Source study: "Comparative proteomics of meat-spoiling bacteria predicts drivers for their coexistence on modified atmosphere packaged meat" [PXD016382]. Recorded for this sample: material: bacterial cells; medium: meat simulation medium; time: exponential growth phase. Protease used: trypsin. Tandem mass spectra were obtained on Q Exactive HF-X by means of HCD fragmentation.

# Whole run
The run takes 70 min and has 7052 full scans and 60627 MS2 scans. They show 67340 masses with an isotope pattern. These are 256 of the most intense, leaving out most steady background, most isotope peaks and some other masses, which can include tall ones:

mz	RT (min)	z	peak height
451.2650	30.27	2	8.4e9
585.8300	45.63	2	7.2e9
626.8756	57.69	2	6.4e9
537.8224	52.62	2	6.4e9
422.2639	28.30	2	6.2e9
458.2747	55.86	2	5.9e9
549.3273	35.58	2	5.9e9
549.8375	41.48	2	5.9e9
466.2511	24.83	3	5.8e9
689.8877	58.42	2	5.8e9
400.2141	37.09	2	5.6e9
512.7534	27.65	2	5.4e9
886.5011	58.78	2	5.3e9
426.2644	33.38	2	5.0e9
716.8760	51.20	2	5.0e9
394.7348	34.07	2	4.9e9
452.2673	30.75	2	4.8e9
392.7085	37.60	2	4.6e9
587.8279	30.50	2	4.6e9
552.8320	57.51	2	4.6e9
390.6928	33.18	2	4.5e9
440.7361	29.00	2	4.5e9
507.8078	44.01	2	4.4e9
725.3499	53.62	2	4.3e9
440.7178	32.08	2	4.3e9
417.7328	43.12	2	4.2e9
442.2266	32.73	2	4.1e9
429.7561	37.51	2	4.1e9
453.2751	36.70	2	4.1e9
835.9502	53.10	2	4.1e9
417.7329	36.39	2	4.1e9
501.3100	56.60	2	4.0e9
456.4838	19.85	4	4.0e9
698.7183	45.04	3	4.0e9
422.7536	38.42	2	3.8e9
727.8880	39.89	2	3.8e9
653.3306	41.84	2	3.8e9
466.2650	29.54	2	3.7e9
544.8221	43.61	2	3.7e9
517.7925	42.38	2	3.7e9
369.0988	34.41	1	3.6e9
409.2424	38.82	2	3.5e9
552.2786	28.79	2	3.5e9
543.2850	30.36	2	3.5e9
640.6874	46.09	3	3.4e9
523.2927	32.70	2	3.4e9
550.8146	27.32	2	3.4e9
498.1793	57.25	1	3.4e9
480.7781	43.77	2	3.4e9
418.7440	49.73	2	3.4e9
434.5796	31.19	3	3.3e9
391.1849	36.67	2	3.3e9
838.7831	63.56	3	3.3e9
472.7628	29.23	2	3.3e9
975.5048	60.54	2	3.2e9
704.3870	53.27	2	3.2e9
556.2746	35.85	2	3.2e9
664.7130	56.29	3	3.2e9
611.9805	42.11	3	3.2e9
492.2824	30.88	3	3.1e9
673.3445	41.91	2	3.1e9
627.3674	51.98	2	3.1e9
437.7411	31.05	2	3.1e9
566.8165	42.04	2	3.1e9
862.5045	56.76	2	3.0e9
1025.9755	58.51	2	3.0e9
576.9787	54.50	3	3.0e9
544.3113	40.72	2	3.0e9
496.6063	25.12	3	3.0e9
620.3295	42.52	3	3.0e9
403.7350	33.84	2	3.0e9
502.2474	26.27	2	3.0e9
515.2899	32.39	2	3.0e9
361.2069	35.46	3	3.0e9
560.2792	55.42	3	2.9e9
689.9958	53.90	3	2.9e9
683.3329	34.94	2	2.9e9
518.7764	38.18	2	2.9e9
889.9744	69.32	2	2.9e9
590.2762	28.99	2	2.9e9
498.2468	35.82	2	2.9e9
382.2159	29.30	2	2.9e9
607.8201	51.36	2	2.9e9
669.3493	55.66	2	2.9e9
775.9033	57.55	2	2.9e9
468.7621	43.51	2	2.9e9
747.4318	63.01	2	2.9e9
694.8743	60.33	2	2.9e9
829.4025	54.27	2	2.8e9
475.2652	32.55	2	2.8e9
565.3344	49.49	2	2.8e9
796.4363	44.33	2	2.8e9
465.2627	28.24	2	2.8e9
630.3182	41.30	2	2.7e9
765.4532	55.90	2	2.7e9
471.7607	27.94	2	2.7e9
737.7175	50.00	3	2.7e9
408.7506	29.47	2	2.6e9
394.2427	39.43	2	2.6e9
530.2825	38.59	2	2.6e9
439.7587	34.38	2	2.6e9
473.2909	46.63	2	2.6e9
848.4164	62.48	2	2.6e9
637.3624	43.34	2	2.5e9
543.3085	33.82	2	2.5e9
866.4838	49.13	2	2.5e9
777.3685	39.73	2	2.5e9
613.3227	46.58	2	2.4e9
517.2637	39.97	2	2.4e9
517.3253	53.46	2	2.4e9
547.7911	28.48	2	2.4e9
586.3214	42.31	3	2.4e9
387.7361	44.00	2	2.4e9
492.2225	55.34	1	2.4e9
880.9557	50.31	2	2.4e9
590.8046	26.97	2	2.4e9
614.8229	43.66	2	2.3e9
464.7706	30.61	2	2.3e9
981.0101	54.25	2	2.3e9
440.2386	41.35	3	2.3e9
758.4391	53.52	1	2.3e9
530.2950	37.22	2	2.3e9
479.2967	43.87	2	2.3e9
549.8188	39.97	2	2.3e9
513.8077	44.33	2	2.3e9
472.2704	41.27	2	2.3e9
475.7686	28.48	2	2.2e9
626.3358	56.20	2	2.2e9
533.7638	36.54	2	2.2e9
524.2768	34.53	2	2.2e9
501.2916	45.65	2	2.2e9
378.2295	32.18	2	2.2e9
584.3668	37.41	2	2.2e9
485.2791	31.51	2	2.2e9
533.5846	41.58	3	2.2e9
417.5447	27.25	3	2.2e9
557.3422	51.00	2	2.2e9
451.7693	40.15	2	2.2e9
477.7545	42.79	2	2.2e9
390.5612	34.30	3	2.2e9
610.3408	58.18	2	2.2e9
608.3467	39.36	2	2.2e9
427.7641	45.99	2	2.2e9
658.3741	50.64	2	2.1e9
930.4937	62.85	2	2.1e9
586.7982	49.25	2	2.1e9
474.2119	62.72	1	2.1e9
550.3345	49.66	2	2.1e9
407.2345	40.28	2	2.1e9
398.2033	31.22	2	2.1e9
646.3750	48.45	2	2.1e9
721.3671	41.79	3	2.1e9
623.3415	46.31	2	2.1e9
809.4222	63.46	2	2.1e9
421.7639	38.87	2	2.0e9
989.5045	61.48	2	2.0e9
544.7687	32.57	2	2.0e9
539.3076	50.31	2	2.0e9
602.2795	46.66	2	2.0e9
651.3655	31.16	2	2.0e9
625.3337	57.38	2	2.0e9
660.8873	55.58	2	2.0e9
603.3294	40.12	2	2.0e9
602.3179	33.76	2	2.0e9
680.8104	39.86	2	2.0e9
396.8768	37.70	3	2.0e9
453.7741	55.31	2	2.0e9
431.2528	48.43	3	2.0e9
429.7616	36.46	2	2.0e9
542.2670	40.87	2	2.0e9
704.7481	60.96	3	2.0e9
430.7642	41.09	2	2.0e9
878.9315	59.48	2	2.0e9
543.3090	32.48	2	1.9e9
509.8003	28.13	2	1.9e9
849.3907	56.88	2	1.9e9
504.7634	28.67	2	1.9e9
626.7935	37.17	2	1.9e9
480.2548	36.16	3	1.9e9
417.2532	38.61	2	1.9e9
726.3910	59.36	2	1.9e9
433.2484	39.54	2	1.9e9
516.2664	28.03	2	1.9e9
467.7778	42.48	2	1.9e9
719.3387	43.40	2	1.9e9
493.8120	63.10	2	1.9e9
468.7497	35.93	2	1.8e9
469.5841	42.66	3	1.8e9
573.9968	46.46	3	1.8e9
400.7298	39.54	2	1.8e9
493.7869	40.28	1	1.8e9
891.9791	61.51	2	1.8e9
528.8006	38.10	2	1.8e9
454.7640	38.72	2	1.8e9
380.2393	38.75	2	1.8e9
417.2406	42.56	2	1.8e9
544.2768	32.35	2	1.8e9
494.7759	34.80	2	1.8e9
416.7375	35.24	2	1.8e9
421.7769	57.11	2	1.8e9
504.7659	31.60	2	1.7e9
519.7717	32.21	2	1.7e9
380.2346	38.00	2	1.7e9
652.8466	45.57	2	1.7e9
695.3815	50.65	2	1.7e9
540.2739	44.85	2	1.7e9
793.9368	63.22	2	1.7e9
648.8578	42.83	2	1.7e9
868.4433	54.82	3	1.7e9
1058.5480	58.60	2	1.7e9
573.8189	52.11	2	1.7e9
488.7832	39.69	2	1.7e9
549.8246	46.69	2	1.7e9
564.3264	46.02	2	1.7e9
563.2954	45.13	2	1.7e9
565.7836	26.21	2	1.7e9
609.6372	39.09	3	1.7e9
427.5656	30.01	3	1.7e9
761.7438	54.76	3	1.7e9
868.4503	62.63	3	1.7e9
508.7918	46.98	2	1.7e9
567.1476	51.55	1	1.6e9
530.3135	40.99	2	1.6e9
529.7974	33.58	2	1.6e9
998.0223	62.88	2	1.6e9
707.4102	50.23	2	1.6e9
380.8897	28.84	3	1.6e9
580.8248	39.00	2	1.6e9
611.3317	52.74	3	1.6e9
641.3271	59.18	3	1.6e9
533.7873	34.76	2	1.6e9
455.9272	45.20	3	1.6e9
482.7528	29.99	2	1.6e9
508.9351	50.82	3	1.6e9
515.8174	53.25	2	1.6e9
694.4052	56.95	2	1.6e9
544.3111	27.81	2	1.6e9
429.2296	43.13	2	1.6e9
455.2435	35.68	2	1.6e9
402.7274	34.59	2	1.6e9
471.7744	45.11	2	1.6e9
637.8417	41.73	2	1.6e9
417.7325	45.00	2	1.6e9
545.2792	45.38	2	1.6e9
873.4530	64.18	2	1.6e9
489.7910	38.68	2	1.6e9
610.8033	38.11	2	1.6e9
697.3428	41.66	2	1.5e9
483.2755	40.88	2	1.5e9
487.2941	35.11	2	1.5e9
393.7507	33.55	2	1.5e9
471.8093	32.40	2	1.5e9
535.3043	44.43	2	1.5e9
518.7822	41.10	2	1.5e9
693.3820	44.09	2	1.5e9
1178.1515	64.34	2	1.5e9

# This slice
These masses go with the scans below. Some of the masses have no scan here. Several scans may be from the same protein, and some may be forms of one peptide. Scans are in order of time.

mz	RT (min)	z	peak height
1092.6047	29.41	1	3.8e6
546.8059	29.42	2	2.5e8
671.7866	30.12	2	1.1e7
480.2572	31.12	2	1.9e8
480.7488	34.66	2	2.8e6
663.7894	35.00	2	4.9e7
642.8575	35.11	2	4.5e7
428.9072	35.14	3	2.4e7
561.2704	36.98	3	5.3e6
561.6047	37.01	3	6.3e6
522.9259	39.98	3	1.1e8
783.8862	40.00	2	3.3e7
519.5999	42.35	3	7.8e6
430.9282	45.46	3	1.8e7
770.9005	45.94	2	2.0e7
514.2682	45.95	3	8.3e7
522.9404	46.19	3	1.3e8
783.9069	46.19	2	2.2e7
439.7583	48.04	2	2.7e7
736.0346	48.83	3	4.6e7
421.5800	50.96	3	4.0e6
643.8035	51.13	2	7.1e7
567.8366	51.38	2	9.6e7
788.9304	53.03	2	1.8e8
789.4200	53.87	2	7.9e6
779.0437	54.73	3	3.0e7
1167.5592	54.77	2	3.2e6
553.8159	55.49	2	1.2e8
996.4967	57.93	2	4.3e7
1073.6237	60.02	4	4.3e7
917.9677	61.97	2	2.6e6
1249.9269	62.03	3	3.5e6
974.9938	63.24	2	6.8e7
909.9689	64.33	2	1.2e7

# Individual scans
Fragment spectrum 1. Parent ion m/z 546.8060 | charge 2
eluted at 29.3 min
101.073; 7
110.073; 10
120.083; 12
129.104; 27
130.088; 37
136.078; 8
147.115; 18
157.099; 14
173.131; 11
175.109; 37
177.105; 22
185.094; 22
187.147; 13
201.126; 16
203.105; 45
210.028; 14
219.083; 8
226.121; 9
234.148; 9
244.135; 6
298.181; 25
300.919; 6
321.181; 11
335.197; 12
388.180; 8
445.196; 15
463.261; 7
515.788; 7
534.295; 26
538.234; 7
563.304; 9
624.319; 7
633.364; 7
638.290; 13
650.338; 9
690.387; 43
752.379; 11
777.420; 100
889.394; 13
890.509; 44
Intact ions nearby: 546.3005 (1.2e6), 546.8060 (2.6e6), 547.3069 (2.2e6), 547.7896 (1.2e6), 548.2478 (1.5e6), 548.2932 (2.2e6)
Ions assigned: 101.073 imm. Q, 129.104 y1-H2O, 130.088 y1-NH3, 147.115 y1, 157.099 internal GV, 173.131 internal IS-CO, 175.109 a2, 185.094 b2-H2O, 201.126 internal IS, 203.105 b2, 234.148 y2, 298.181 b3-H2O, 335.197 y3, 463.261 y4, 534.295 y5, 633.364 y6, 690.387 y7, 777.420 y8, 890.509 y9
Candidate: TTISGVAQTSK 0.99
Source protein: Aminopeptidase (KII88_07135, A0AB35G084)

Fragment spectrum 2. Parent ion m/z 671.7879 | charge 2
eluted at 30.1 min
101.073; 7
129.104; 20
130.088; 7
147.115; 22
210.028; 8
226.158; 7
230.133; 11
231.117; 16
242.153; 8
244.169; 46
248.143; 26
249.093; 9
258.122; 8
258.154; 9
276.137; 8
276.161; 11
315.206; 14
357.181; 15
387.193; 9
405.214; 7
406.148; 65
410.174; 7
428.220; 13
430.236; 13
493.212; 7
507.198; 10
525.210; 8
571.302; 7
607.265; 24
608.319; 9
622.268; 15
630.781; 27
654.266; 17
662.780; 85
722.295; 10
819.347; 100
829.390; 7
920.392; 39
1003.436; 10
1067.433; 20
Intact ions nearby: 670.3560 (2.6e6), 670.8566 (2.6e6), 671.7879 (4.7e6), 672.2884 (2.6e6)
Ions assigned: 101.073 a1, 129.104 y1-H2O, 130.088 y1-NH3, 147.115 y1, 248.143 a2, 249.093 internal M(+15.99)T, 276.137 b2, 276.161 y2, 387.193 y3-H2O, 406.148 b3-NH3, 410.174 y7++, 507.198 b4-NH3, 525.210 y9-H2O++, 607.265 y5, 662.780 parent-H2O++, 722.295 y6, 819.347 y7, 920.392 y8, 1003.436 y9-CH4SO, 1067.433 y9
Candidate: QFM(+15.99)TPDSDEEK 0.99
Source protein: Aminopeptidase (KII88_07135, A0AB35G084)

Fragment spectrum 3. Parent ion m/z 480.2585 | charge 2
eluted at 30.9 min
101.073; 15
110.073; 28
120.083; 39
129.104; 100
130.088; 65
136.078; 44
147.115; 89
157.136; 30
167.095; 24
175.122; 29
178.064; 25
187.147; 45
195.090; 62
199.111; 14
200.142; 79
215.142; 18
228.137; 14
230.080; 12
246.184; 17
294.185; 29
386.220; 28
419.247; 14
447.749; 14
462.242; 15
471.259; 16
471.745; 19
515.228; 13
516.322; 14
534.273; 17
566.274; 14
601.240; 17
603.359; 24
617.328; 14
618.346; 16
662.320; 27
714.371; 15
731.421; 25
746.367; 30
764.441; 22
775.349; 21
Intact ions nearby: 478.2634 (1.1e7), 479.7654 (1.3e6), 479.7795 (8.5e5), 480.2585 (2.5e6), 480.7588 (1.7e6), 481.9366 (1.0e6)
Ions assigned: 110.073 imm. H, 120.083 imm. F, 130.088 y1-NH3, 147.115 y1, 230.080 b2, 246.184 y2, 471.745 parent-NH3++, 601.240 b5
Candidate: NDSHFIVK 0.95
Source protein: Aminopeptidase (KII88_07135, A0AB35G084)

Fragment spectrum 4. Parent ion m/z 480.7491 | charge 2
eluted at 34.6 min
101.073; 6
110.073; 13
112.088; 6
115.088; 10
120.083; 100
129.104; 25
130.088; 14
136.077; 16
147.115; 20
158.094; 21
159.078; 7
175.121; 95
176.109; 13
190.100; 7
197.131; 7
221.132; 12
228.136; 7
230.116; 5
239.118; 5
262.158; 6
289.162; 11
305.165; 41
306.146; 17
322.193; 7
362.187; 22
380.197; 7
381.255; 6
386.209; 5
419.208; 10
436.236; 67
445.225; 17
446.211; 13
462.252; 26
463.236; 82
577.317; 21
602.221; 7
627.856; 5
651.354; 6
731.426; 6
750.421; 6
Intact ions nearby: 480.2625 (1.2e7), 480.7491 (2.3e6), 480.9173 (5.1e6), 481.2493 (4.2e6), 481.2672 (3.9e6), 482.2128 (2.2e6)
Ions assigned: 110.073 imm. H, 120.083 imm. F, 129.104 y1-H2O, 130.088 y1-NH3, 147.115 y1, 602.221 b5
Candidate: N(+0.98)DSHFIVK 0.30
Source protein: Aminopeptidase (KII88_07135, A0AB35G084), if the peptide is right

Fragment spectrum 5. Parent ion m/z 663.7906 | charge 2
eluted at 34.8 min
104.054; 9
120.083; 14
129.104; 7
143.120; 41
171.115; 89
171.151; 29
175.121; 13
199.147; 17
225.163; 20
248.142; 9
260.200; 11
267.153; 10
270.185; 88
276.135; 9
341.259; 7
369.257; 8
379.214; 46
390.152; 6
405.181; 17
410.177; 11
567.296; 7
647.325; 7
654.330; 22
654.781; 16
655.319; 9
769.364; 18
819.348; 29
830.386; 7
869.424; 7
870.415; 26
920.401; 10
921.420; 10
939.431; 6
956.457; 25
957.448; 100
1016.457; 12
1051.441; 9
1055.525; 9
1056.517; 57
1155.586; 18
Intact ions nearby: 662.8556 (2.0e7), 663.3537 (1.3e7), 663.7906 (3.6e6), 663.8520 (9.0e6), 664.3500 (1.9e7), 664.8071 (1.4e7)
Compared with scan 2, this peptide measures about 15.99 Da lighter. The peaks in common include scan 2's b2, y7, y7++ and y8. Moved by the same mass: scan 2's y9 to 1051.441.
Ions assigned: 104.054 imm. M, 120.083 imm. F, 129.104 y1-H2O, 248.142 a2, 276.135 b2, 390.152 b3-NH3, 410.177 y7++, 654.781 parent-H2O++, 819.348 y7, 920.401 y8, 1051.441 y9
Candidate: QFMTPDSDEEK 0.90
Source protein: Aminopeptidase (KII88_07135, A0AB35G084)
Probably co-isolated: AVVVSTNSGYTAR/2 at m/z 662.85, with 171.115 b2, 175.121 y1, 270.185 b3, 369.257 b4, 567.296 y5, 654.330 y6, 869.424 y8, 956.457 y9, 1055.525 y10

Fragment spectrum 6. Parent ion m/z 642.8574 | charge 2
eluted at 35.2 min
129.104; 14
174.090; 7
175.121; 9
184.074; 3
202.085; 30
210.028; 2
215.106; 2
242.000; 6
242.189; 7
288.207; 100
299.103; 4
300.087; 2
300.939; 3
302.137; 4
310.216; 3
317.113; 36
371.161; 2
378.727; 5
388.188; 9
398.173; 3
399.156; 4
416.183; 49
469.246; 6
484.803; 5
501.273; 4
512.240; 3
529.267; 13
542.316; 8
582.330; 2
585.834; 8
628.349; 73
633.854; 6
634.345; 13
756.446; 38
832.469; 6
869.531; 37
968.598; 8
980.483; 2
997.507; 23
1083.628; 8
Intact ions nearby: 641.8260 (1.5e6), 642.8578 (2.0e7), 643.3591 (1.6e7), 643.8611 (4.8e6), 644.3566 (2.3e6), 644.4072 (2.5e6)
Ions assigned: 174.090 a2, 175.121 y1, 184.074 b2-H2O, 202.085 b2, 215.106 internal DV, 242.189 internal IK, 288.207 y2, 299.103 b3-H2O, 300.087 b3-NH3, 302.137 internal SDV, 317.113 b3, 378.727 y6++, 388.188 a4, 398.173 b4-H2O, 399.156 b4-NH3, 416.183 b4, 469.246 internal KPQD, 484.803 y8++, 501.273 a5, 512.240 b5-NH3, 529.267 b5, 542.316 y9++, 585.834 y10++, 628.349 y5, 633.854 parent-H2O++, 634.345 parent-NH3++, 756.446 y6, 869.531 y7, 968.598 y8, 980.483 b9-NH3, 997.507 b9, 1083.628 y9
Candidate: NSDVIKPQDLR 0.99
Source protein: Aminopeptidase (KII88_07135, A0AB35G084)

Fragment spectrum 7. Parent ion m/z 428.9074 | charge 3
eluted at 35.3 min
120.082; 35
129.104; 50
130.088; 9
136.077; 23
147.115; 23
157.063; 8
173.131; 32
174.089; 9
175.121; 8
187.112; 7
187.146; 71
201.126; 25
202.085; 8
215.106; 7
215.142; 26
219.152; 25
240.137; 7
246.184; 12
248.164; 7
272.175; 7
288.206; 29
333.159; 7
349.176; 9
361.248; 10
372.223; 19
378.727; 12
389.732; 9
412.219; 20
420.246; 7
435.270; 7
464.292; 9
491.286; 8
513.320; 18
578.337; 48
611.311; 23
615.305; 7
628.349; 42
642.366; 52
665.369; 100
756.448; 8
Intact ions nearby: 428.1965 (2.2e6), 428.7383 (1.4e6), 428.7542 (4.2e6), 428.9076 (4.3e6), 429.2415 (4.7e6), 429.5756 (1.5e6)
Same neutral mass as scan 6, at another charge and at about the same time. Recurring here: that scan's b2, y1, y2, y5, y6 and y6++.
Ions assigned: 174.089 a2, 175.121 y1, 202.085 b2, 288.206 y2, 378.727 y6++, 435.270 y7++, 628.349 y5, 756.448 y6
Candidate: NSDVIKPQDLR 0.99
Source protein: Aminopeptidase (KII88_07135, A0AB35G084)

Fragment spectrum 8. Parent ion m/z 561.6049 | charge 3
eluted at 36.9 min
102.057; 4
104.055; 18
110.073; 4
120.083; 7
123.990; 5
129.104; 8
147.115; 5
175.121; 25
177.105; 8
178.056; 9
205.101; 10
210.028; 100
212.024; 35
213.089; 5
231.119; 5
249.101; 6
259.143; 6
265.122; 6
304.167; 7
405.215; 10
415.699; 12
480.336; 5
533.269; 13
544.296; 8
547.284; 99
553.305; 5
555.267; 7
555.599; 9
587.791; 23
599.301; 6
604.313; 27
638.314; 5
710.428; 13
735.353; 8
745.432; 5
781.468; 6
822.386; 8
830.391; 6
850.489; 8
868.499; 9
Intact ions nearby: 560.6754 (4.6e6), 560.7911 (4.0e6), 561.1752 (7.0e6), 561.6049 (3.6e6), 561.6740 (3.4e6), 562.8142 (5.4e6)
Ions assigned: 104.055 imm. M, 120.083 imm. F, 147.115 y1, 555.267 parent-H2O+++, 555.599 parent-H2O+++ iso1, 587.791 y10++, 638.314 y11++
Candidate: QFMTPDSDEEKNLK selected as M+1 0.50
Source protein: Aminopeptidase (KII88_07135, A0AB35G084), if the peptide is right

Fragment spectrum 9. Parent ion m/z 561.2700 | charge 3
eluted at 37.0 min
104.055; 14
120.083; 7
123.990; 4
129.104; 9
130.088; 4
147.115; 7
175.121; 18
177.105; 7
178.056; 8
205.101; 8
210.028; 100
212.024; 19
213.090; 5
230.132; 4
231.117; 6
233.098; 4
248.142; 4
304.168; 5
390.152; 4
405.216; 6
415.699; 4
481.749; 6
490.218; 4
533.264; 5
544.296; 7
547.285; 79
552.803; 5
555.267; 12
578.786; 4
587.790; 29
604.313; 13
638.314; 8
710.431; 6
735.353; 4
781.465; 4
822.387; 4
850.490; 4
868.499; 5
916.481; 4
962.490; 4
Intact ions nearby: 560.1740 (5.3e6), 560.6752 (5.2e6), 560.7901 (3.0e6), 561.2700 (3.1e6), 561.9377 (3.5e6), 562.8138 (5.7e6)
Ions assigned: 104.055 imm. M, 120.083 imm. F, 129.104 y1-H2O, 130.088 y1-NH3, 147.115 y1, 248.142 a2, 390.152 b3-NH3, 481.749 y8++, 490.218 b4-H2O, 555.267 parent-H2O+++, 578.786 y10-H2O++, 587.790 y10++, 638.314 y11++, 962.490 y8
Candidate: QFMTPDSDEEKNLK 0.90
Source protein: Aminopeptidase (KII88_07135, A0AB35G084)

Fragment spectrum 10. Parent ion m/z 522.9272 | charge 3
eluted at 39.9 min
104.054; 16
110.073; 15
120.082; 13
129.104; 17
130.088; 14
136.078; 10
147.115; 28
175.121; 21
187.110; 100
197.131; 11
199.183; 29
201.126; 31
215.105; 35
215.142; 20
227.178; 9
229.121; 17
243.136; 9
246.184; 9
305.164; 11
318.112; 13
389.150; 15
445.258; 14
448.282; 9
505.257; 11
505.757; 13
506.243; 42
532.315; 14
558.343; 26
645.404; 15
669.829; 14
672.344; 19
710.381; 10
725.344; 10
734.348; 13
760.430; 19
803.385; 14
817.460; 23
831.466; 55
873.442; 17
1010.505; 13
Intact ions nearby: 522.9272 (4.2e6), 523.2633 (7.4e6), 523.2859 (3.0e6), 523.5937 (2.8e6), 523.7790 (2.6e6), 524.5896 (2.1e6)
Ions assigned: 110.073 imm. H, 120.082 imm. F, 129.104 y1-H2O, 130.088 y1-NH3, 136.078 imm. Y, 147.115 y1, 201.126 a2, 229.121 b2, 246.184 y2, 448.282 y4, 505.757 y8++, 669.829 y11++, 710.381 y6, 725.344 y12-H2O++, 734.348 y12++, 873.442 y7, 1010.505 y8
Candidate: VENDVHYFDTTVK 0.99
Source protein: Aminopeptidase (KII88_07135, A0AB35G084)
Probably co-isolated: DVADLAQVSK/2 at m/z 523.29, with 215.105 b2, 532.315 y5, 645.404 y6, 760.430 y7, 831.466 y8

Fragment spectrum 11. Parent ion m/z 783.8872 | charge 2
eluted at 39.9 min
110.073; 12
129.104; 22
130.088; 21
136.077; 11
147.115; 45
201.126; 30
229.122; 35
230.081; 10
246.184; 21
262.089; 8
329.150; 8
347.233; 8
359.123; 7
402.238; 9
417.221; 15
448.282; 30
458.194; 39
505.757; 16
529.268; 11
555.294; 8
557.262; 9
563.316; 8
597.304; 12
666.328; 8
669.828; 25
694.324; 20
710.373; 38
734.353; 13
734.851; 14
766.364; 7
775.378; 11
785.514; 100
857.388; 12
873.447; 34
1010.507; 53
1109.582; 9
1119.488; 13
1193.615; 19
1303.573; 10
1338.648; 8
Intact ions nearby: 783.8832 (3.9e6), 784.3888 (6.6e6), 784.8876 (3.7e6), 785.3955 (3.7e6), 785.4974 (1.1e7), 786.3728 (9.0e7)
Same neutral mass as scan 10, in a different charge state and at about the same time. Recurring here: that scan's y1, y2, y4, y7, y8, y8++, y11++ and y12++.
Ions assigned: 110.073 imm. H, 129.104 y1-H2O, 130.088 y1-NH3, 136.077 imm. Y, 147.115 y1, 201.126 a2, 229.122 b2, 230.081 internal ND, 246.184 y2, 329.150 internal NDV, 347.233 y3, 359.123 internal END, 448.282 y4, 458.194 b4, 505.757 y8++, 529.268 a5, 555.294 y9++, 557.262 b5, 563.316 y5, 666.328 a6, 669.828 y11++, 694.324 b6, 734.353 y12++, 734.851 y12++ iso1, 775.378 parent-NH3++, 857.388 b7, 873.447 y7, 1010.507 y8, 1109.582 y9, 1119.488 b9, 1303.573 b11-H2O, 1338.648 y11
Candidate: VENDVHYFDTTVK 0.99
Source protein: Aminopeptidase (KII88_07135, A0AB35G084)

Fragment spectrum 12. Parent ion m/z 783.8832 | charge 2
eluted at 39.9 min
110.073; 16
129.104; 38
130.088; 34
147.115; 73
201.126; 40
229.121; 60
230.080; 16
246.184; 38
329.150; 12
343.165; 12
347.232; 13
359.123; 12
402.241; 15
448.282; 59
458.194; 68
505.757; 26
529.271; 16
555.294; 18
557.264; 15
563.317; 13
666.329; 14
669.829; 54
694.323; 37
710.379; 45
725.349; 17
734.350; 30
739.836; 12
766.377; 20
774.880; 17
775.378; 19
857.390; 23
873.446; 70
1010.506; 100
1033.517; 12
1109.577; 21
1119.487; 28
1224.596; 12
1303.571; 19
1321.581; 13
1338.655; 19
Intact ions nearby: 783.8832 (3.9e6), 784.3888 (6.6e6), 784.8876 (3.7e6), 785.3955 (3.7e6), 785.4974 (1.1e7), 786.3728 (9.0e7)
Same neutral mass as scan 10, at another charge and at about the same time. Shared peaks include that scan's y2, y4, y6, y7, y8, y8++, y11++ and y12++.
Ions assigned: 110.073 imm. H, 129.104 y1-H2O, 130.088 y1-NH3, 147.115 y1, 201.126 a2, 229.121 b2, 230.080 internal ND, 246.184 y2, 329.150 internal NDV, 343.165 b3, 347.232 y3, 359.123 internal END, 448.282 y4, 458.194 b4, 505.757 y8++, 529.271 a5, 555.294 y9++, 557.264 b5, 666.329 a6, 669.829 y11++, 694.323 b6, 710.379 y6, 725.349 y12-H2O++, 734.350 y12++, 774.880 parent-H2O++, 775.378 parent-NH3++, 857.390 b7, 873.446 y7, 1010.506 y8, 1109.577 y9, 1119.487 b9, 1224.596 y10, 1303.571 b11-H2O, 1321.581 b11, 1338.655 y11
Candidate: VENDVHYFDTTVK 0.99
Source protein: Aminopeptidase (KII88_07135, A0AB35G084)

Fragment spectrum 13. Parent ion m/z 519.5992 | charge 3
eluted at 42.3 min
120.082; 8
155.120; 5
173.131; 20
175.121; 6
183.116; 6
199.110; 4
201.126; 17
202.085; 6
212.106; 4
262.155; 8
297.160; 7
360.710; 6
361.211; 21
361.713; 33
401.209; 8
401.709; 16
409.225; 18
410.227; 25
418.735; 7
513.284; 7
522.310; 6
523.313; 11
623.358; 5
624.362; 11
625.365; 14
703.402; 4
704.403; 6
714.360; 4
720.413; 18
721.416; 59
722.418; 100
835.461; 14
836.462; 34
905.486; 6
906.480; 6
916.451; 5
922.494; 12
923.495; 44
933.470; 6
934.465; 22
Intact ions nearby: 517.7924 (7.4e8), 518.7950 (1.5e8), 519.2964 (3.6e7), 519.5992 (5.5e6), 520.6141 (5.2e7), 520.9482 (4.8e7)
Ions assigned: 175.121 y1
Candidate: QIIQDMHM(+15.99)LAQGR 0.35 / QIIQDM(+15.99)HMLAQGR 0.20
Localization is not certain.
Source protein: Aminopeptidase (KII88_07135, A0AB35G084), if the peptide is right

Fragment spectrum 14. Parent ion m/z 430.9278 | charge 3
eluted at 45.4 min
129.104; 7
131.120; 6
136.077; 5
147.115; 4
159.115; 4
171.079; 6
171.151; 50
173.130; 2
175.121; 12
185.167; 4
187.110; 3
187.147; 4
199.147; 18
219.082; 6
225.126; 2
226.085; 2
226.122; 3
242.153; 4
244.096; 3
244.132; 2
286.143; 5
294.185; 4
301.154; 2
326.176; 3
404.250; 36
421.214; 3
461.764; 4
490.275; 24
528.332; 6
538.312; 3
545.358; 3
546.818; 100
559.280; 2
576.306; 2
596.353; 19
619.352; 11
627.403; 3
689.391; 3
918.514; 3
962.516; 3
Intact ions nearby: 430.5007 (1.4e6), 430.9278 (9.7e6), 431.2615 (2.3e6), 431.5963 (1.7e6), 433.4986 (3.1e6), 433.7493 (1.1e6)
Ions assigned: 136.077 imm. Y, 171.151 a2, 175.121 y1, 199.147 b2, 286.143 internal LGD, 404.250 y6++, 461.764 y7++, 490.275 y8++, 528.332 y4-NH3, 545.358 y4, 546.818 y9++, 596.353 y10++, 627.403 y5-NH3, 962.516 y8-NH3
Candidate: VVLGDYVTLRR 0.99
Source protein: Aminopeptidase (KII88_07135, A0AB35G084)

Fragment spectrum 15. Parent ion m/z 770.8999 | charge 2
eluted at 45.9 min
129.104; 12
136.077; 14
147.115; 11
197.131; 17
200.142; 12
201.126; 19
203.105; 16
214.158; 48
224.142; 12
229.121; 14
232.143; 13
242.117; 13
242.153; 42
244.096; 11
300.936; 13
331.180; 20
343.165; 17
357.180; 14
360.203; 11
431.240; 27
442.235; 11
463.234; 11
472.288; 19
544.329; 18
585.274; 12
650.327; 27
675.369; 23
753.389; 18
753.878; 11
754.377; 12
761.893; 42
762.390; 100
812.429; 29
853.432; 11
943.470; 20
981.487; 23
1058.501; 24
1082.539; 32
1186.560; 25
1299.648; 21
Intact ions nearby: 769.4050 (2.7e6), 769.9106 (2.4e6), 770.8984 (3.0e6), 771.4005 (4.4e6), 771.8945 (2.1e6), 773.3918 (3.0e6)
Ions assigned: 214.158 a2, 224.142 b2-H2O, 232.143 y2, 242.153 b2, 244.096 internal QD, 357.180 internal IQD, 360.203 y3, 431.240 y4, 544.329 y5, 585.274 y10-NH3++, 650.327 y11++, 675.369 y6, 761.893 parent-H2O++, 762.390 parent-NH3++, 812.429 y7, 943.470 y8, 1058.501 y9, 1186.560 y10, 1299.648 y11
Candidate: QIIQDMHMLAQGR 0.99
Source protein: Aminopeptidase (KII88_07135, A0AB35G084)

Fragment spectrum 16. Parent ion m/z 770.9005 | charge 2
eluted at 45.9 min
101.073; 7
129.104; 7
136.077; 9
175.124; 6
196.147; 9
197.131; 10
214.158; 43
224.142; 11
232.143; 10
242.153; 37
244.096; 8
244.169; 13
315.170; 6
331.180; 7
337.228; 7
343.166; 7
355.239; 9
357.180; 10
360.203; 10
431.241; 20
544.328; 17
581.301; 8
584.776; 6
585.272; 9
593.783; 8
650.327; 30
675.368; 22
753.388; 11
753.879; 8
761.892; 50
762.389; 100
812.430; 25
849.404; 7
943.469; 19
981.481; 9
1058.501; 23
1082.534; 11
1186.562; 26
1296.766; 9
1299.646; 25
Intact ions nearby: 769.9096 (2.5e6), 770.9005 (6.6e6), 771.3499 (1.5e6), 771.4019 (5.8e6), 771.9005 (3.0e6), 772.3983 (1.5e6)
Same precursor as scan 15 and at about the same time. Shared peaks include scan 15's y5, y6, y7, y8, y9, y10, y11 and y11++.
Ions assigned: 101.073 a1, 175.124 y1, 214.158 a2, 224.142 b2-H2O, 232.143 y2, 242.153 b2, 244.096 internal QD, 337.228 b3-H2O, 355.239 b3, 357.180 internal IQD, 360.203 y3, 431.241 y4, 544.328 y5, 581.301 b5-NH3, 584.776 y10-H2O++, 585.272 y10-NH3++, 593.783 y10++, 650.327 y11++, 675.368 y6, 761.892 parent-H2O++, 762.389 parent-NH3++, 812.430 y7, 849.404 b7-NH3, 943.469 y8, 1058.501 y9, 1186.562 y10, 1299.646 y11
Candidate: QIIQDMHMLAQGR 0.99
Source protein: Aminopeptidase (KII88_07135, A0AB35G084)

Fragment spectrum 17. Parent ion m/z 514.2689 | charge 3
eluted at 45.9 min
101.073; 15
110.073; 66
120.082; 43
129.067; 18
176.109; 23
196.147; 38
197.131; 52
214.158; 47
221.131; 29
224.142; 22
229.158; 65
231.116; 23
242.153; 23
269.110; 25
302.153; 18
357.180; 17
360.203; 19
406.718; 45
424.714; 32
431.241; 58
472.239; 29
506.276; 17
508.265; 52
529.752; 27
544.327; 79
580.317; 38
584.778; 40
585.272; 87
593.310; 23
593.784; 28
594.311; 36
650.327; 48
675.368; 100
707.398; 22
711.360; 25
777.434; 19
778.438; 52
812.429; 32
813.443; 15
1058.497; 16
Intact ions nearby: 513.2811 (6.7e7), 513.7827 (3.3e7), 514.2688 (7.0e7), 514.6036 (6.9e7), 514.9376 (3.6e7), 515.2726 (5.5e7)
The same neutral mass as scan 15, in a different charge state and at about the same time. The peaks in common include that scan's b2, y3, y4, y5, y6, y7, y9 and y11++.
Ions assigned: 101.073 a1, 110.073 imm. H, 214.158 a2, 224.142 b2-H2O, 242.153 b2, 269.110 internal MH, 357.180 internal IQD, 360.203 y3, 406.718 y7++, 424.714 b7-H2O++, 431.241 y4, 472.239 y8++, 508.265 parent-H2O+++, 529.752 y9++, 544.327 y5, 580.317 b5-H2O, 584.778 y10-H2O++, 585.272 y10-NH3++, 593.784 y10++, 650.327 y11++, 675.368 y6, 711.360 b6-H2O, 812.429 y7, 1058.497 y9
Candidate: QIIQDMHMLAQGR 0.99
Source protein: Aminopeptidase (KII88_07135, A0AB35G084)

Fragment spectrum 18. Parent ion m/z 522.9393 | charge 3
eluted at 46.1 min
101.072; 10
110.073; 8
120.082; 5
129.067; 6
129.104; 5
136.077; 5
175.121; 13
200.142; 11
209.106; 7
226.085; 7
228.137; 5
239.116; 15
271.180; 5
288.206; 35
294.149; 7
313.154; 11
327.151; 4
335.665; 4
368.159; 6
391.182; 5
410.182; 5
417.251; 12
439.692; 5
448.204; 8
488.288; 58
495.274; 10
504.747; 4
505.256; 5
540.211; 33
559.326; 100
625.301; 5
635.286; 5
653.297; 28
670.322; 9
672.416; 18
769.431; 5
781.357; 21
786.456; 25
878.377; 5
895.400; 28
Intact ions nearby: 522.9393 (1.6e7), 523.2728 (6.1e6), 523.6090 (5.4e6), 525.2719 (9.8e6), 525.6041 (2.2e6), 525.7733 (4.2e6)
Ions assigned: 101.072 imm. Q, 110.073 imm. H, 175.121 y1, 200.142 internal NL-CO, 228.137 internal NL, 239.116 b2, 271.180 y2-NH3, 288.206 y2, 327.151 b6++, 368.159 b3, 391.182 b7++, 417.251 y3, 439.692 b8-NH3++, 448.204 b8++, 488.288 y4, 504.747 b9++, 540.211 b5, 559.326 y5, 625.301 a6, 635.286 b6-H2O, 653.297 b6, 672.416 y6, 769.431 y7-NH3, 781.357 b7, 786.456 y7, 878.377 b8-NH3, 895.400 b8
Candidate: THEGDLQNLAAEIR 0.99
Source protein: Aminopeptidase (KII88_07135, A0AB35G084)

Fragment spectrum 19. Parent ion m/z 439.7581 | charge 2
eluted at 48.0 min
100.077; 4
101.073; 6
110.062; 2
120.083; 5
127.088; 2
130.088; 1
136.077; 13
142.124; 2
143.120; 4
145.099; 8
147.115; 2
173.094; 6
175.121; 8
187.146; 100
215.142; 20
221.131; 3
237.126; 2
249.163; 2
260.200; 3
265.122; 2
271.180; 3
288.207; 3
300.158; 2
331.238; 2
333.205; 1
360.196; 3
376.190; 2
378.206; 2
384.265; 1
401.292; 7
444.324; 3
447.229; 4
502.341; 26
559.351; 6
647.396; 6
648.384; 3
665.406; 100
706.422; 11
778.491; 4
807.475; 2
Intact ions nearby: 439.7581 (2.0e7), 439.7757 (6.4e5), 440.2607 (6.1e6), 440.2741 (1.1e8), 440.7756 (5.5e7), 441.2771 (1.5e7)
Ions assigned: 120.083 imm. F, 130.088 y1-NH3, 145.099 a2, 147.115 y1, 173.094 b2, 260.200 y2, 331.238 y3, 444.324 y4, 559.351 y5, 706.422 y6, 807.475 y7
Candidate: ATFDLAIK 0.90
Source protein: Aminopeptidase (KII88_07135, A0AB35G084)
Probably co-isolated: TLYTILR/2 at m/z 440.27, with 175.121 y1, 215.142 b2, 288.207 y2, 378.206 b3, 401.292 y3, 502.341 y4, 665.406 y5, 778.491 y6

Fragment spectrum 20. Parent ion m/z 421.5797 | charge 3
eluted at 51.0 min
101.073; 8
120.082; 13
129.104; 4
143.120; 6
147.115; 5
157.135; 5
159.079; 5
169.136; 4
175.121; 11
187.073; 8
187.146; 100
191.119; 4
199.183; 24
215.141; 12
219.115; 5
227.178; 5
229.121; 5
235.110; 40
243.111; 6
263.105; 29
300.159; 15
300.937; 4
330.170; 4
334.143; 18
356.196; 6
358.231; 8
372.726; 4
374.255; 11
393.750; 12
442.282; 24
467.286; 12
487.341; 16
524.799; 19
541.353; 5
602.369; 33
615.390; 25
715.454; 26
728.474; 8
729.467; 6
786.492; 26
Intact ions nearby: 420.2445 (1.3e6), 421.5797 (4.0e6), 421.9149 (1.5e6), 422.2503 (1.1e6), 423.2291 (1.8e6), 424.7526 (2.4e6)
Ions assigned: 120.082 imm. F, 175.121 y1, 187.146 a2, 191.119 internal FA-CO, 215.141 b2, 219.115 internal FA, 229.121 internal LD, 235.110 internal DF-CO, 263.105 internal DF, 300.159 internal ALD, 330.170 b3, 334.143 internal DFA, 358.231 y6++, 374.255 y3, 393.750 y7++, 467.286 y8++, 487.341 y4, 524.799 y9++, 602.369 y5, 715.454 y6, 786.492 y7
Candidate: TLDFALDIAKR 0.99
Source protein: Aminopeptidase (KII88_07135, A0AB35G084)

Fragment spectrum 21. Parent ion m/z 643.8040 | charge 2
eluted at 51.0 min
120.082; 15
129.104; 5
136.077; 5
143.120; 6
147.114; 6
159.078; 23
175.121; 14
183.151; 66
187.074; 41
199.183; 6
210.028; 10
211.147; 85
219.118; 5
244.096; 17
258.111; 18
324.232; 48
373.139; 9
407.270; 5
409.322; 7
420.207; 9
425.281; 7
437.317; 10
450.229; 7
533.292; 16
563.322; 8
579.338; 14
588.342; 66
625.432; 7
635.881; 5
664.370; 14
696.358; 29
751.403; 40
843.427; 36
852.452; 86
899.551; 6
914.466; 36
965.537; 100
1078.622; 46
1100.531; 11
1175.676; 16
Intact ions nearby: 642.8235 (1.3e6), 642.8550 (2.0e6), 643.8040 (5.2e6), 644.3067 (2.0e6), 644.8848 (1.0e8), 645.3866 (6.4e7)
Ions assigned: 120.082 imm. F, 136.077 imm. Y, 159.078 a2, 175.121 y1, 187.074 b2, 244.096 b3, 258.111 internal AGE, 373.139 b4, 420.207 y3, 533.292 y4, 696.358 y5, 843.427 y6, 914.466 y7, 1100.531 y9
Candidate: DAGEAFYLNMR 0.99
Source protein: Aminopeptidase (KII88_07135, A0AB35G084)

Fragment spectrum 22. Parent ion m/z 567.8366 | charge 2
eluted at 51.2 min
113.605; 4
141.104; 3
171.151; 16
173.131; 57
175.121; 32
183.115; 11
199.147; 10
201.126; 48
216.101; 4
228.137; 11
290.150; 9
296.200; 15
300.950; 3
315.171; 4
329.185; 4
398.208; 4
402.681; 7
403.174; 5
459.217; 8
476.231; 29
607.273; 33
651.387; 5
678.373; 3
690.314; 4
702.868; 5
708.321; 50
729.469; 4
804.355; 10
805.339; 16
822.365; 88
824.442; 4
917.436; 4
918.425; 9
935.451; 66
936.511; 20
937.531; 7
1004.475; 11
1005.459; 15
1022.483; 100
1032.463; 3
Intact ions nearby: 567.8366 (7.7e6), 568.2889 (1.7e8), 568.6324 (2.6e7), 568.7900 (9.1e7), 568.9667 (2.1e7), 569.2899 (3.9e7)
Ions assigned: 171.151 a2, 175.121 y1, 199.147 b2, 651.387 y5, 936.511 y8
Candidate: VVLGDYVTLR 0.90
Source protein: Aminopeptidase (KII88_07135, A0AB35G084)

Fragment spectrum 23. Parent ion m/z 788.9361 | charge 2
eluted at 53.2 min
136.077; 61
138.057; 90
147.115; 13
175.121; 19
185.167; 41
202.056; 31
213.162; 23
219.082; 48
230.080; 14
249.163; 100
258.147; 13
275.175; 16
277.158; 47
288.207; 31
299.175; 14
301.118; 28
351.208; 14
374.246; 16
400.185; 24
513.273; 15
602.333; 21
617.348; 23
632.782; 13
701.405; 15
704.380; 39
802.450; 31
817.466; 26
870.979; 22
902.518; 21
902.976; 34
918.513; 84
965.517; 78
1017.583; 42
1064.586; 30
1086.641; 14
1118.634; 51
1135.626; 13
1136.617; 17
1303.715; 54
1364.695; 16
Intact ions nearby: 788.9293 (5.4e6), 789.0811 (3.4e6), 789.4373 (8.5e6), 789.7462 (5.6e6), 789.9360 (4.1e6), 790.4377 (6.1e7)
Ions assigned: 136.077 imm. Y, 175.121 y1, 185.167 a2, 213.162 b2, 288.207 y2, 299.175 internal VAQ, 301.118 internal NDA, 400.185 internal VNDA, 513.273 b5, 602.333 y5, 701.405 y6, 802.450 y7, 965.517 y8, 1064.586 y9, 1135.626 y10, 1364.695 y12
Candidate: IVNDAVYTVAQDLR 0.90
Source protein: Aminopeptidase (KII88_07135, A0AB35G084)

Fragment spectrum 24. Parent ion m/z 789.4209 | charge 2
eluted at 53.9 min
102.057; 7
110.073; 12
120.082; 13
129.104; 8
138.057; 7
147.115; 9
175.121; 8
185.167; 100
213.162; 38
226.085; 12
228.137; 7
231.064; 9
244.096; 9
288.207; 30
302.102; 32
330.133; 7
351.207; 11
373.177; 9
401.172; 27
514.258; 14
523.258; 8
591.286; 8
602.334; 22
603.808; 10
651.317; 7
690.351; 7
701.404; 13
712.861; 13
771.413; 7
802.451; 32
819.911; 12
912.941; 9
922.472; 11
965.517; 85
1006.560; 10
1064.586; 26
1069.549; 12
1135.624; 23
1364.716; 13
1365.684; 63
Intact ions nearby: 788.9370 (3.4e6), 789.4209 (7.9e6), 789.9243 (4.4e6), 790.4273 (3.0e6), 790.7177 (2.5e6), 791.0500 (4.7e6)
Relative to scan 23, the neutral mass is about 0.97 Da heavier. Shared peaks include that scan's y1, y2, y5, y6, y7, y8, y9 and y10. Shifted by that mass: scan 23's y12 to 1365.684.
Ions assigned: 175.121 y1, 185.167 a2, 213.162 b2, 231.064 internal N(+0.98)D, 244.096 internal QD, 288.207 y2, 302.102 internal N(+0.98)DA, 330.133 internal VN(+0.98)D, 401.172 internal VN(+0.98)DA, 514.258 b5, 602.334 y5, 701.404 y6, 802.451 y7, 965.517 y8, 1064.586 y9, 1135.624 y10, 1365.684 y12
Candidate: IVN(+0.98)DAVYTVAQDLR 0.98
Source protein: Aminopeptidase (KII88_07135, A0AB35G084)

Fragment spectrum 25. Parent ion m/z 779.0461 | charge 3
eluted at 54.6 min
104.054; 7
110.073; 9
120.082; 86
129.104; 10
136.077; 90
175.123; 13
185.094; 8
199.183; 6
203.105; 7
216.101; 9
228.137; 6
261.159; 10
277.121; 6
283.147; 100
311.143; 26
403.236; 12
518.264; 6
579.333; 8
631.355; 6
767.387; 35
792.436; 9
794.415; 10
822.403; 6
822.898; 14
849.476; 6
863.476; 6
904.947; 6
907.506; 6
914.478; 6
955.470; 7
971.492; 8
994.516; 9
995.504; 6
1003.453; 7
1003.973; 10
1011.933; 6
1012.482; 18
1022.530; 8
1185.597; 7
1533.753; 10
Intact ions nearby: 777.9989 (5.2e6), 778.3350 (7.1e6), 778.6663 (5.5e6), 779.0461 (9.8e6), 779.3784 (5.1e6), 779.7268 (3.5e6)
Ions assigned: 110.073 imm. H, 120.082 imm. F, 136.077 imm. Y, 175.123 y1, 216.101 internal NT, 283.147 a2, 311.143 b2, 403.236 y3, 518.264 y4, 631.355 y5, 767.387 y12++, 794.415 y6, 822.403 y13-H2O++, 822.898 y13-NH3++, 904.947 y14++, 907.506 y7, 955.470 y15++, 1003.973 y16-NH3++, 1022.530 y8, 1185.597 y9, 1533.753 y12
Candidate: FYNTFQPNHYDIYLDIDR selected as M+1 0.98
Source protein: Aminopeptidase (KII88_07135, A0AB35G084)

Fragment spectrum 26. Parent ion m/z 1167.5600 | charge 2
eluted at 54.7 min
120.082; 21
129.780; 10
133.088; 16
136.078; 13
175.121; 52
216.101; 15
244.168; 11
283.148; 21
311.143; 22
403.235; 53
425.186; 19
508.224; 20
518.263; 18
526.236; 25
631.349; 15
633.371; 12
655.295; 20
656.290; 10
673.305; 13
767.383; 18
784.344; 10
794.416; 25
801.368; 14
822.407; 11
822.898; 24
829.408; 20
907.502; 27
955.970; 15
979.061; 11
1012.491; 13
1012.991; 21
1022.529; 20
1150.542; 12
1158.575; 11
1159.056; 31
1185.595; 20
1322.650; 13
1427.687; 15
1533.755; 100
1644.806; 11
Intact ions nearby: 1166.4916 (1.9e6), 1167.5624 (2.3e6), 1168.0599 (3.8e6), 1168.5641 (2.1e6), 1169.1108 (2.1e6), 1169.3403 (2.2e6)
Ions assigned: 120.082 imm. F, 136.078 imm. Y, 175.121 y1, 216.101 internal NT, 283.148 a2, 311.143 b2, 403.235 y3, 425.186 b3, 508.224 b4-H2O, 518.263 y4, 526.236 b4, 631.349 y5, 655.295 b5-H2O, 673.305 b5, 767.383 y12++, 784.344 b6-NH3, 794.416 y6, 801.368 b6, 822.407 y13-H2O++, 822.898 y13-NH3++, 907.502 y7, 1012.491 y16++, 1012.991 y16++ iso1, 1022.529 y8, 1159.056 parent-NH3++, 1185.595 y9, 1322.650 y10, 1533.755 y12
Candidate: FYNTFQPNHYDIYLDIDR 0.99
Source protein: Aminopeptidase (KII88_07135, A0AB35G084)

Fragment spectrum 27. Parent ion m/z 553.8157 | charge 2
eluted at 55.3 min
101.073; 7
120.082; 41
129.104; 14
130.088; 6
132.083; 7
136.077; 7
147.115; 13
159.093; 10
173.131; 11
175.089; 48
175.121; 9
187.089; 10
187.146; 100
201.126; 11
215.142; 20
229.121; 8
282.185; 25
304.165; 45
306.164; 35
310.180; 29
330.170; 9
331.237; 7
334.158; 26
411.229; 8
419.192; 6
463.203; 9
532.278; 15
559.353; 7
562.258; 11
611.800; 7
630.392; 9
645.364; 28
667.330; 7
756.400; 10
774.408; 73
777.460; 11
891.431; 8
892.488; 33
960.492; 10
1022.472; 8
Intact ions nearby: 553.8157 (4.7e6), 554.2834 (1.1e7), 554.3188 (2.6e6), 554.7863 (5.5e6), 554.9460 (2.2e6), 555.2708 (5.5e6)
Against scan 20, the neutral mass is about 156.10 Da lighter. Shared peaks include that scan's b2 and b3. Shifted by that mass: that scan's y4 to 331.237 (y3 here), y6 to 559.353 (y5 here), y7 to 630.392 (y6 here).
Ions assigned: 120.082 imm. F, 129.104 y1-H2O, 130.088 y1-NH3, 147.115 y1, 187.146 a2, 201.126 y2-NH3, 215.142 b2, 330.170 b3, 331.237 y3, 559.353 y5, 630.392 y6, 777.460 y7, 892.488 y8
Candidate: TLDFALDIAK 0.99
Source protein: Aminopeptidase (KII88_07135, A0AB35G084)
Probably co-isolated: FWEILDER/2 at m/z 554.28, with 175.121 y1, 304.165 y2, 334.158 b2, 419.192 y3, 463.203 b3, 532.278 y4, 645.364 y5, 774.408 y6, 960.492 y7

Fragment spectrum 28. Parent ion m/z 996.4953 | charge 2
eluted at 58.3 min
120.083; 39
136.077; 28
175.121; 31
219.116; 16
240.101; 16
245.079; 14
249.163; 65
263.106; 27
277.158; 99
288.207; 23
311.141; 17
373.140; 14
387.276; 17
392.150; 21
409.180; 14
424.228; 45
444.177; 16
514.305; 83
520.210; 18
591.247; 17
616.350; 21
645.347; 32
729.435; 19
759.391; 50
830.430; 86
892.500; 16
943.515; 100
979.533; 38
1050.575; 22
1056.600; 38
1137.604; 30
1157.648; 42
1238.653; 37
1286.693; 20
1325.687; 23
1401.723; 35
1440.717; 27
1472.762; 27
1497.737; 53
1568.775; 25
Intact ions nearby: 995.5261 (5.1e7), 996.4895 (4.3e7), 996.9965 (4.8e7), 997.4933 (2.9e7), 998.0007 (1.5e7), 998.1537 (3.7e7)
Ions assigned: 120.083 imm. F, 175.121 y1, 245.079 internal DE, 263.106 b2, 288.207 y2, 373.140 internal DEQ, 392.150 b3, 444.177 internal DEQA, 514.305 y4, 520.210 b4, 591.247 b5, 645.347 y5, 759.391 y6, 830.430 y7, 943.515 y8, 1056.600 y9, 1157.648 y10, 1286.693 y11, 1401.723 y12, 1472.762 y13
Candidate: FDEQADETILANMPELR 0.90
Source protein: Aminopeptidase (KII88_07135, A0AB35G084)

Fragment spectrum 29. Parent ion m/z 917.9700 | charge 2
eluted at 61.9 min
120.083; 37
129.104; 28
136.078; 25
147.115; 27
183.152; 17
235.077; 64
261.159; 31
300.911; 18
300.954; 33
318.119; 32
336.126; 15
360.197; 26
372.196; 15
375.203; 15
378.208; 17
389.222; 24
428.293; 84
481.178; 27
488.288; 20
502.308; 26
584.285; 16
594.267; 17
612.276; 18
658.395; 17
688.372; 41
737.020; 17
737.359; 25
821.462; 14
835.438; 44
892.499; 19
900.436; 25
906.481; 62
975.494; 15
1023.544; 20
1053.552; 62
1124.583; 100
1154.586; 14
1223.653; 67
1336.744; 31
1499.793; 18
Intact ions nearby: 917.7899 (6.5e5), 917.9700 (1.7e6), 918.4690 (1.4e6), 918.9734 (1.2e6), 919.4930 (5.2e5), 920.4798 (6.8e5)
Ions assigned: 120.083 imm. F, 129.104 y1-H2O, 136.078 imm. Y, 147.115 y1, 235.077 b2, 261.159 y2, 318.119 b3-H2O, 336.126 b3, 360.197 internal TYL-H2O, 372.196 y3-NH3, 378.208 internal TYL, 389.222 y3, 481.178 b4-H2O, 502.308 y4, 584.285 a5, 594.267 b5-H2O, 612.276 b5, 688.372 y6, 835.438 y7, 906.481 y8, 1053.552 y9, 1124.583 y10, 1223.653 y11, 1336.744 y12, 1499.793 y13
Candidate: M(+15.99)STYLVAFAFGELQNK 0.99
Source protein: Aminopeptidase (KII88_07135, A0AB35G084)
Probably co-isolated: DSDFSEMMAYAVLNGGK/2 at m/z 917.92, with 375.203 y4, 488.288 y5, 658.395 y7, 821.462 y8, 892.499 y9, 1023.544 y10, 1154.586 y11

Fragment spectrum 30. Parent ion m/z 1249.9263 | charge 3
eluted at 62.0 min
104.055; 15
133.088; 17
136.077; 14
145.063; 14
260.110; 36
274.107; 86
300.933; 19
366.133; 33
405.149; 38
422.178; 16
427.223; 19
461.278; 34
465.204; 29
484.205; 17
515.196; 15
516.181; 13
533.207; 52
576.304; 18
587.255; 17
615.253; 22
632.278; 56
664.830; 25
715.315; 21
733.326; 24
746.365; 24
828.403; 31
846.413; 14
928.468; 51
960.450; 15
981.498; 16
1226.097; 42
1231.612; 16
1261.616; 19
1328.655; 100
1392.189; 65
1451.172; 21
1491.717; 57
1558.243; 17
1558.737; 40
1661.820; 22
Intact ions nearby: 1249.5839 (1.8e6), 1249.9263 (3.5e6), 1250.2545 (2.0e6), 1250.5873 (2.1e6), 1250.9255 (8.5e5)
Ions assigned: 104.055 imm. M, 136.077 imm. Y, 145.063 b2, 260.110 internal MQ, 274.107 b3, 405.149 b4, 427.223 internal PLTD, 461.278 y4, 515.196 b5-H2O, 516.181 b5-NH3, 533.207 b5, 576.304 y5, 615.253 b6-NH3, 632.278 b6, 664.830 y11++, 715.315 b7-H2O, 733.326 b7, 746.365 y12++, 828.403 b8-H2O, 846.413 b8, 981.498 y8, 1226.097 y21++, 1231.612 y10, 1261.616 y22++, 1328.655 y11, 1451.172 y25++, 1491.717 y12, 1558.243 y27++, 1558.737 y27++ iso1, 1661.820 y14
Candidate: SGEMQVTIDYTAPLTDTMMGIYPSYYEIDGEKK selected as M+1 0.90
Source protein: Aminopeptidase (KII88_07135, A0AB35G084)

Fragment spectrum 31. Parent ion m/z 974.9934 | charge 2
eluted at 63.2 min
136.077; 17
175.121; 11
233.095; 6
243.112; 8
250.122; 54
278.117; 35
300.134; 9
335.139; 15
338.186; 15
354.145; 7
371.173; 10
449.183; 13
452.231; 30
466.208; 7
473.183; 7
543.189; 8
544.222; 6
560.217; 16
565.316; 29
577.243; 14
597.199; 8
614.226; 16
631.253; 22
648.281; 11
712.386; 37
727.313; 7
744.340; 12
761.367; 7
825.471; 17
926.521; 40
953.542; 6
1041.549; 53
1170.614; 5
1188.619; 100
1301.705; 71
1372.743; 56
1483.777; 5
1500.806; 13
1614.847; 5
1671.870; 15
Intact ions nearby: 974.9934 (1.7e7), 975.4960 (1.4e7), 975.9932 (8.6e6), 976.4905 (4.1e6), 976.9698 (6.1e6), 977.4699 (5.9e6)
Ions assigned: 136.077 imm. Y, 175.121 y1, 243.112 internal NQ, 250.122 a2, 278.117 b2, 300.134 internal GNQ, 335.139 b3, 338.186 y2, 371.173 internal GNQA, 449.183 b4, 452.231 y3, 560.217 b5-NH3, 565.316 y4, 577.243 b5, 631.253 b6-NH3, 648.281 b6, 712.386 y5, 744.340 b7-NH3, 761.367 b7, 825.471 y6, 926.521 y7, 1041.549 y8, 1170.614 y9-H2O, 1188.619 y9, 1301.705 y10, 1372.743 y11, 1483.777 y12-NH3, 1500.806 y12, 1614.847 y13, 1671.870 y14
Candidate: NYGNQALFDTLFLNYR 0.99
Source protein: Aminopeptidase (KII88_07135, A0AB35G084)

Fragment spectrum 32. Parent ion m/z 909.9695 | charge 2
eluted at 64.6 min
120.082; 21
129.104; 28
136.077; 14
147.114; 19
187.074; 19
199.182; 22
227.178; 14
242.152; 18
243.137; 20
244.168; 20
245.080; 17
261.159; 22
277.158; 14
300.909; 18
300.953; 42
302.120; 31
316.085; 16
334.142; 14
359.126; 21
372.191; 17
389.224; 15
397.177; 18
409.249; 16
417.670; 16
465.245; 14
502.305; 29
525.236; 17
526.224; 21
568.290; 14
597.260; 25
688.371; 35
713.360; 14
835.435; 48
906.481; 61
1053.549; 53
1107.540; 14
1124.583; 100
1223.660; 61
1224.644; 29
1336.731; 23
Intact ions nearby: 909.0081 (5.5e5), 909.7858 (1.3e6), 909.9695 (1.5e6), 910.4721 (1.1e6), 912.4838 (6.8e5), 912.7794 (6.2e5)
Relative to scan 29, the neutral mass is about 16.00 Da lighter. Shared peaks include scan 29's y4, y6, y7, y8, y9, y10, y11 and y12.
Ions assigned: 120.082 imm. F, 129.104 y1-H2O, 136.077 imm. Y, 147.114 y1, 187.074 internal GE, 242.152 internal LQ, 243.137 internal EL, 261.159 y2, 277.158 internal YL, 302.120 b3-H2O, 334.142 internal FGE, 372.191 y3-NH3, 389.224 y3, 502.305 y4, 688.371 y6, 835.435 y7, 906.481 y8, 1053.549 y9, 1107.540 y10-NH3, 1124.583 y10, 1223.660 y11, 1336.731 y12
Candidate: MSTYLVAFAFGELQNK 0.99
Source protein: Aminopeptidase (KII88_07135, A0AB35G084)

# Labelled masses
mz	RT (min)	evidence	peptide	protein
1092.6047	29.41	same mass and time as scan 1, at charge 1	TTISGVAQTSK	Aminopeptidase (A0AB35G084)
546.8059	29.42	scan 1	TTISGVAQTSK	Aminopeptidase (A0AB35G084)
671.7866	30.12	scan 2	QFM(+15.99)TPDSDEEK	Aminopeptidase (A0AB35G084)
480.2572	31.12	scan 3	NDSHFIVK	Aminopeptidase (A0AB35G084)
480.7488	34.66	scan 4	N(+0.98)DSHFIVK (only a guess)	Aminopeptidase (A0AB35G084), if the peptide is right
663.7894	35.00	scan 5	QFMTPDSDEEK	Aminopeptidase (A0AB35G084)
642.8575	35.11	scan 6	NSDVIKPQDLR	Aminopeptidase (A0AB35G084)
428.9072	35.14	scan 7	NSDVIKPQDLR	Aminopeptidase (A0AB35G084)
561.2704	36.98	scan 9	QFMTPDSDEEKNLK	Aminopeptidase (A0AB35G084)
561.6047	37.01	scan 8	QFMTPDSDEEKNLK selected as M+1 (uncertain)	Aminopeptidase (A0AB35G084), if the peptide is right
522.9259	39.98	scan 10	VENDVHYFDTTVK	Aminopeptidase (A0AB35G084)
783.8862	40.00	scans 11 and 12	VENDVHYFDTTVK	Aminopeptidase (A0AB35G084)
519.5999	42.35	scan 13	QIIQDMHM(+15.99)LAQGR (only a guess)	Aminopeptidase (A0AB35G084), if the peptide is right
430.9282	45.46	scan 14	VVLGDYVTLRR	Aminopeptidase (A0AB35G084)
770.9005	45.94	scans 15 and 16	QIIQDMHMLAQGR	Aminopeptidase (A0AB35G084)
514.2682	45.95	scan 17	QIIQDMHMLAQGR	Aminopeptidase (A0AB35G084)
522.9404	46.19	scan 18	THEGDLQNLAAEIR	Aminopeptidase (A0AB35G084)
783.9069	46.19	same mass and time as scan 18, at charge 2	THEGDLQNLAAEIR	Aminopeptidase (A0AB35G084)
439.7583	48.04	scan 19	ATFDLAIK	Aminopeptidase (A0AB35G084)
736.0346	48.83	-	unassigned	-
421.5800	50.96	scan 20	TLDFALDIAKR	Aminopeptidase (A0AB35G084)
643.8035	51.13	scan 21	DAGEAFYLNMR	Aminopeptidase (A0AB35G084)
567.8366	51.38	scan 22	VVLGDYVTLR	Aminopeptidase (A0AB35G084)
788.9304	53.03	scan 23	IVNDAVYTVAQDLR	Aminopeptidase (A0AB35G084)
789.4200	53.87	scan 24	IVN(+0.98)DAVYTVAQDLR	Aminopeptidase (A0AB35G084)
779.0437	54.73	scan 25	FYNTFQPNHYDIYLDIDR selected as M+1	Aminopeptidase (A0AB35G084)
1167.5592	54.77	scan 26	FYNTFQPNHYDIYLDIDR	Aminopeptidase (A0AB35G084)
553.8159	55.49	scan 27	TLDFALDIAK	Aminopeptidase (A0AB35G084)
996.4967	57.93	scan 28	FDEQADETILANMPELR	Aminopeptidase (A0AB35G084)
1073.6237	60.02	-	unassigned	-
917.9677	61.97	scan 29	M(+15.99)STYLVAFAFGELQNK	Aminopeptidase (A0AB35G084)
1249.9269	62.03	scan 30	SGEMQVTIDYTAPLTDTMMGIYPSYYEIDGEKK selected as M+1	Aminopeptidase (A0AB35G084)
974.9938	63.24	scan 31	NYGNQALFDTLFLNYR	Aminopeptidase (A0AB35G084)
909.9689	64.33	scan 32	MSTYLVAFAFGELQNK	Aminopeptidase (A0AB35G084)

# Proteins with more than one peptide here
- Scans 1, 2, 3, 5, 6, 7, 9, 10, 11, 12, 14, 15, 16, 17, 18, 19, 20, 21, 22, 23, 24, 25, 26, 27, 28, 29, 30, 31 and 32: 20 peptides of Aminopeptidase (KII88_07135, A0AB35G084). These scans cover residues 7-24, 33-43, 81-113, 139-192, 214-224, 492-521, 544-556, 577-604, 659-672, 682-697 and 730-740 of its 843 residues. Scans 4, 8 and 13 may belong here too.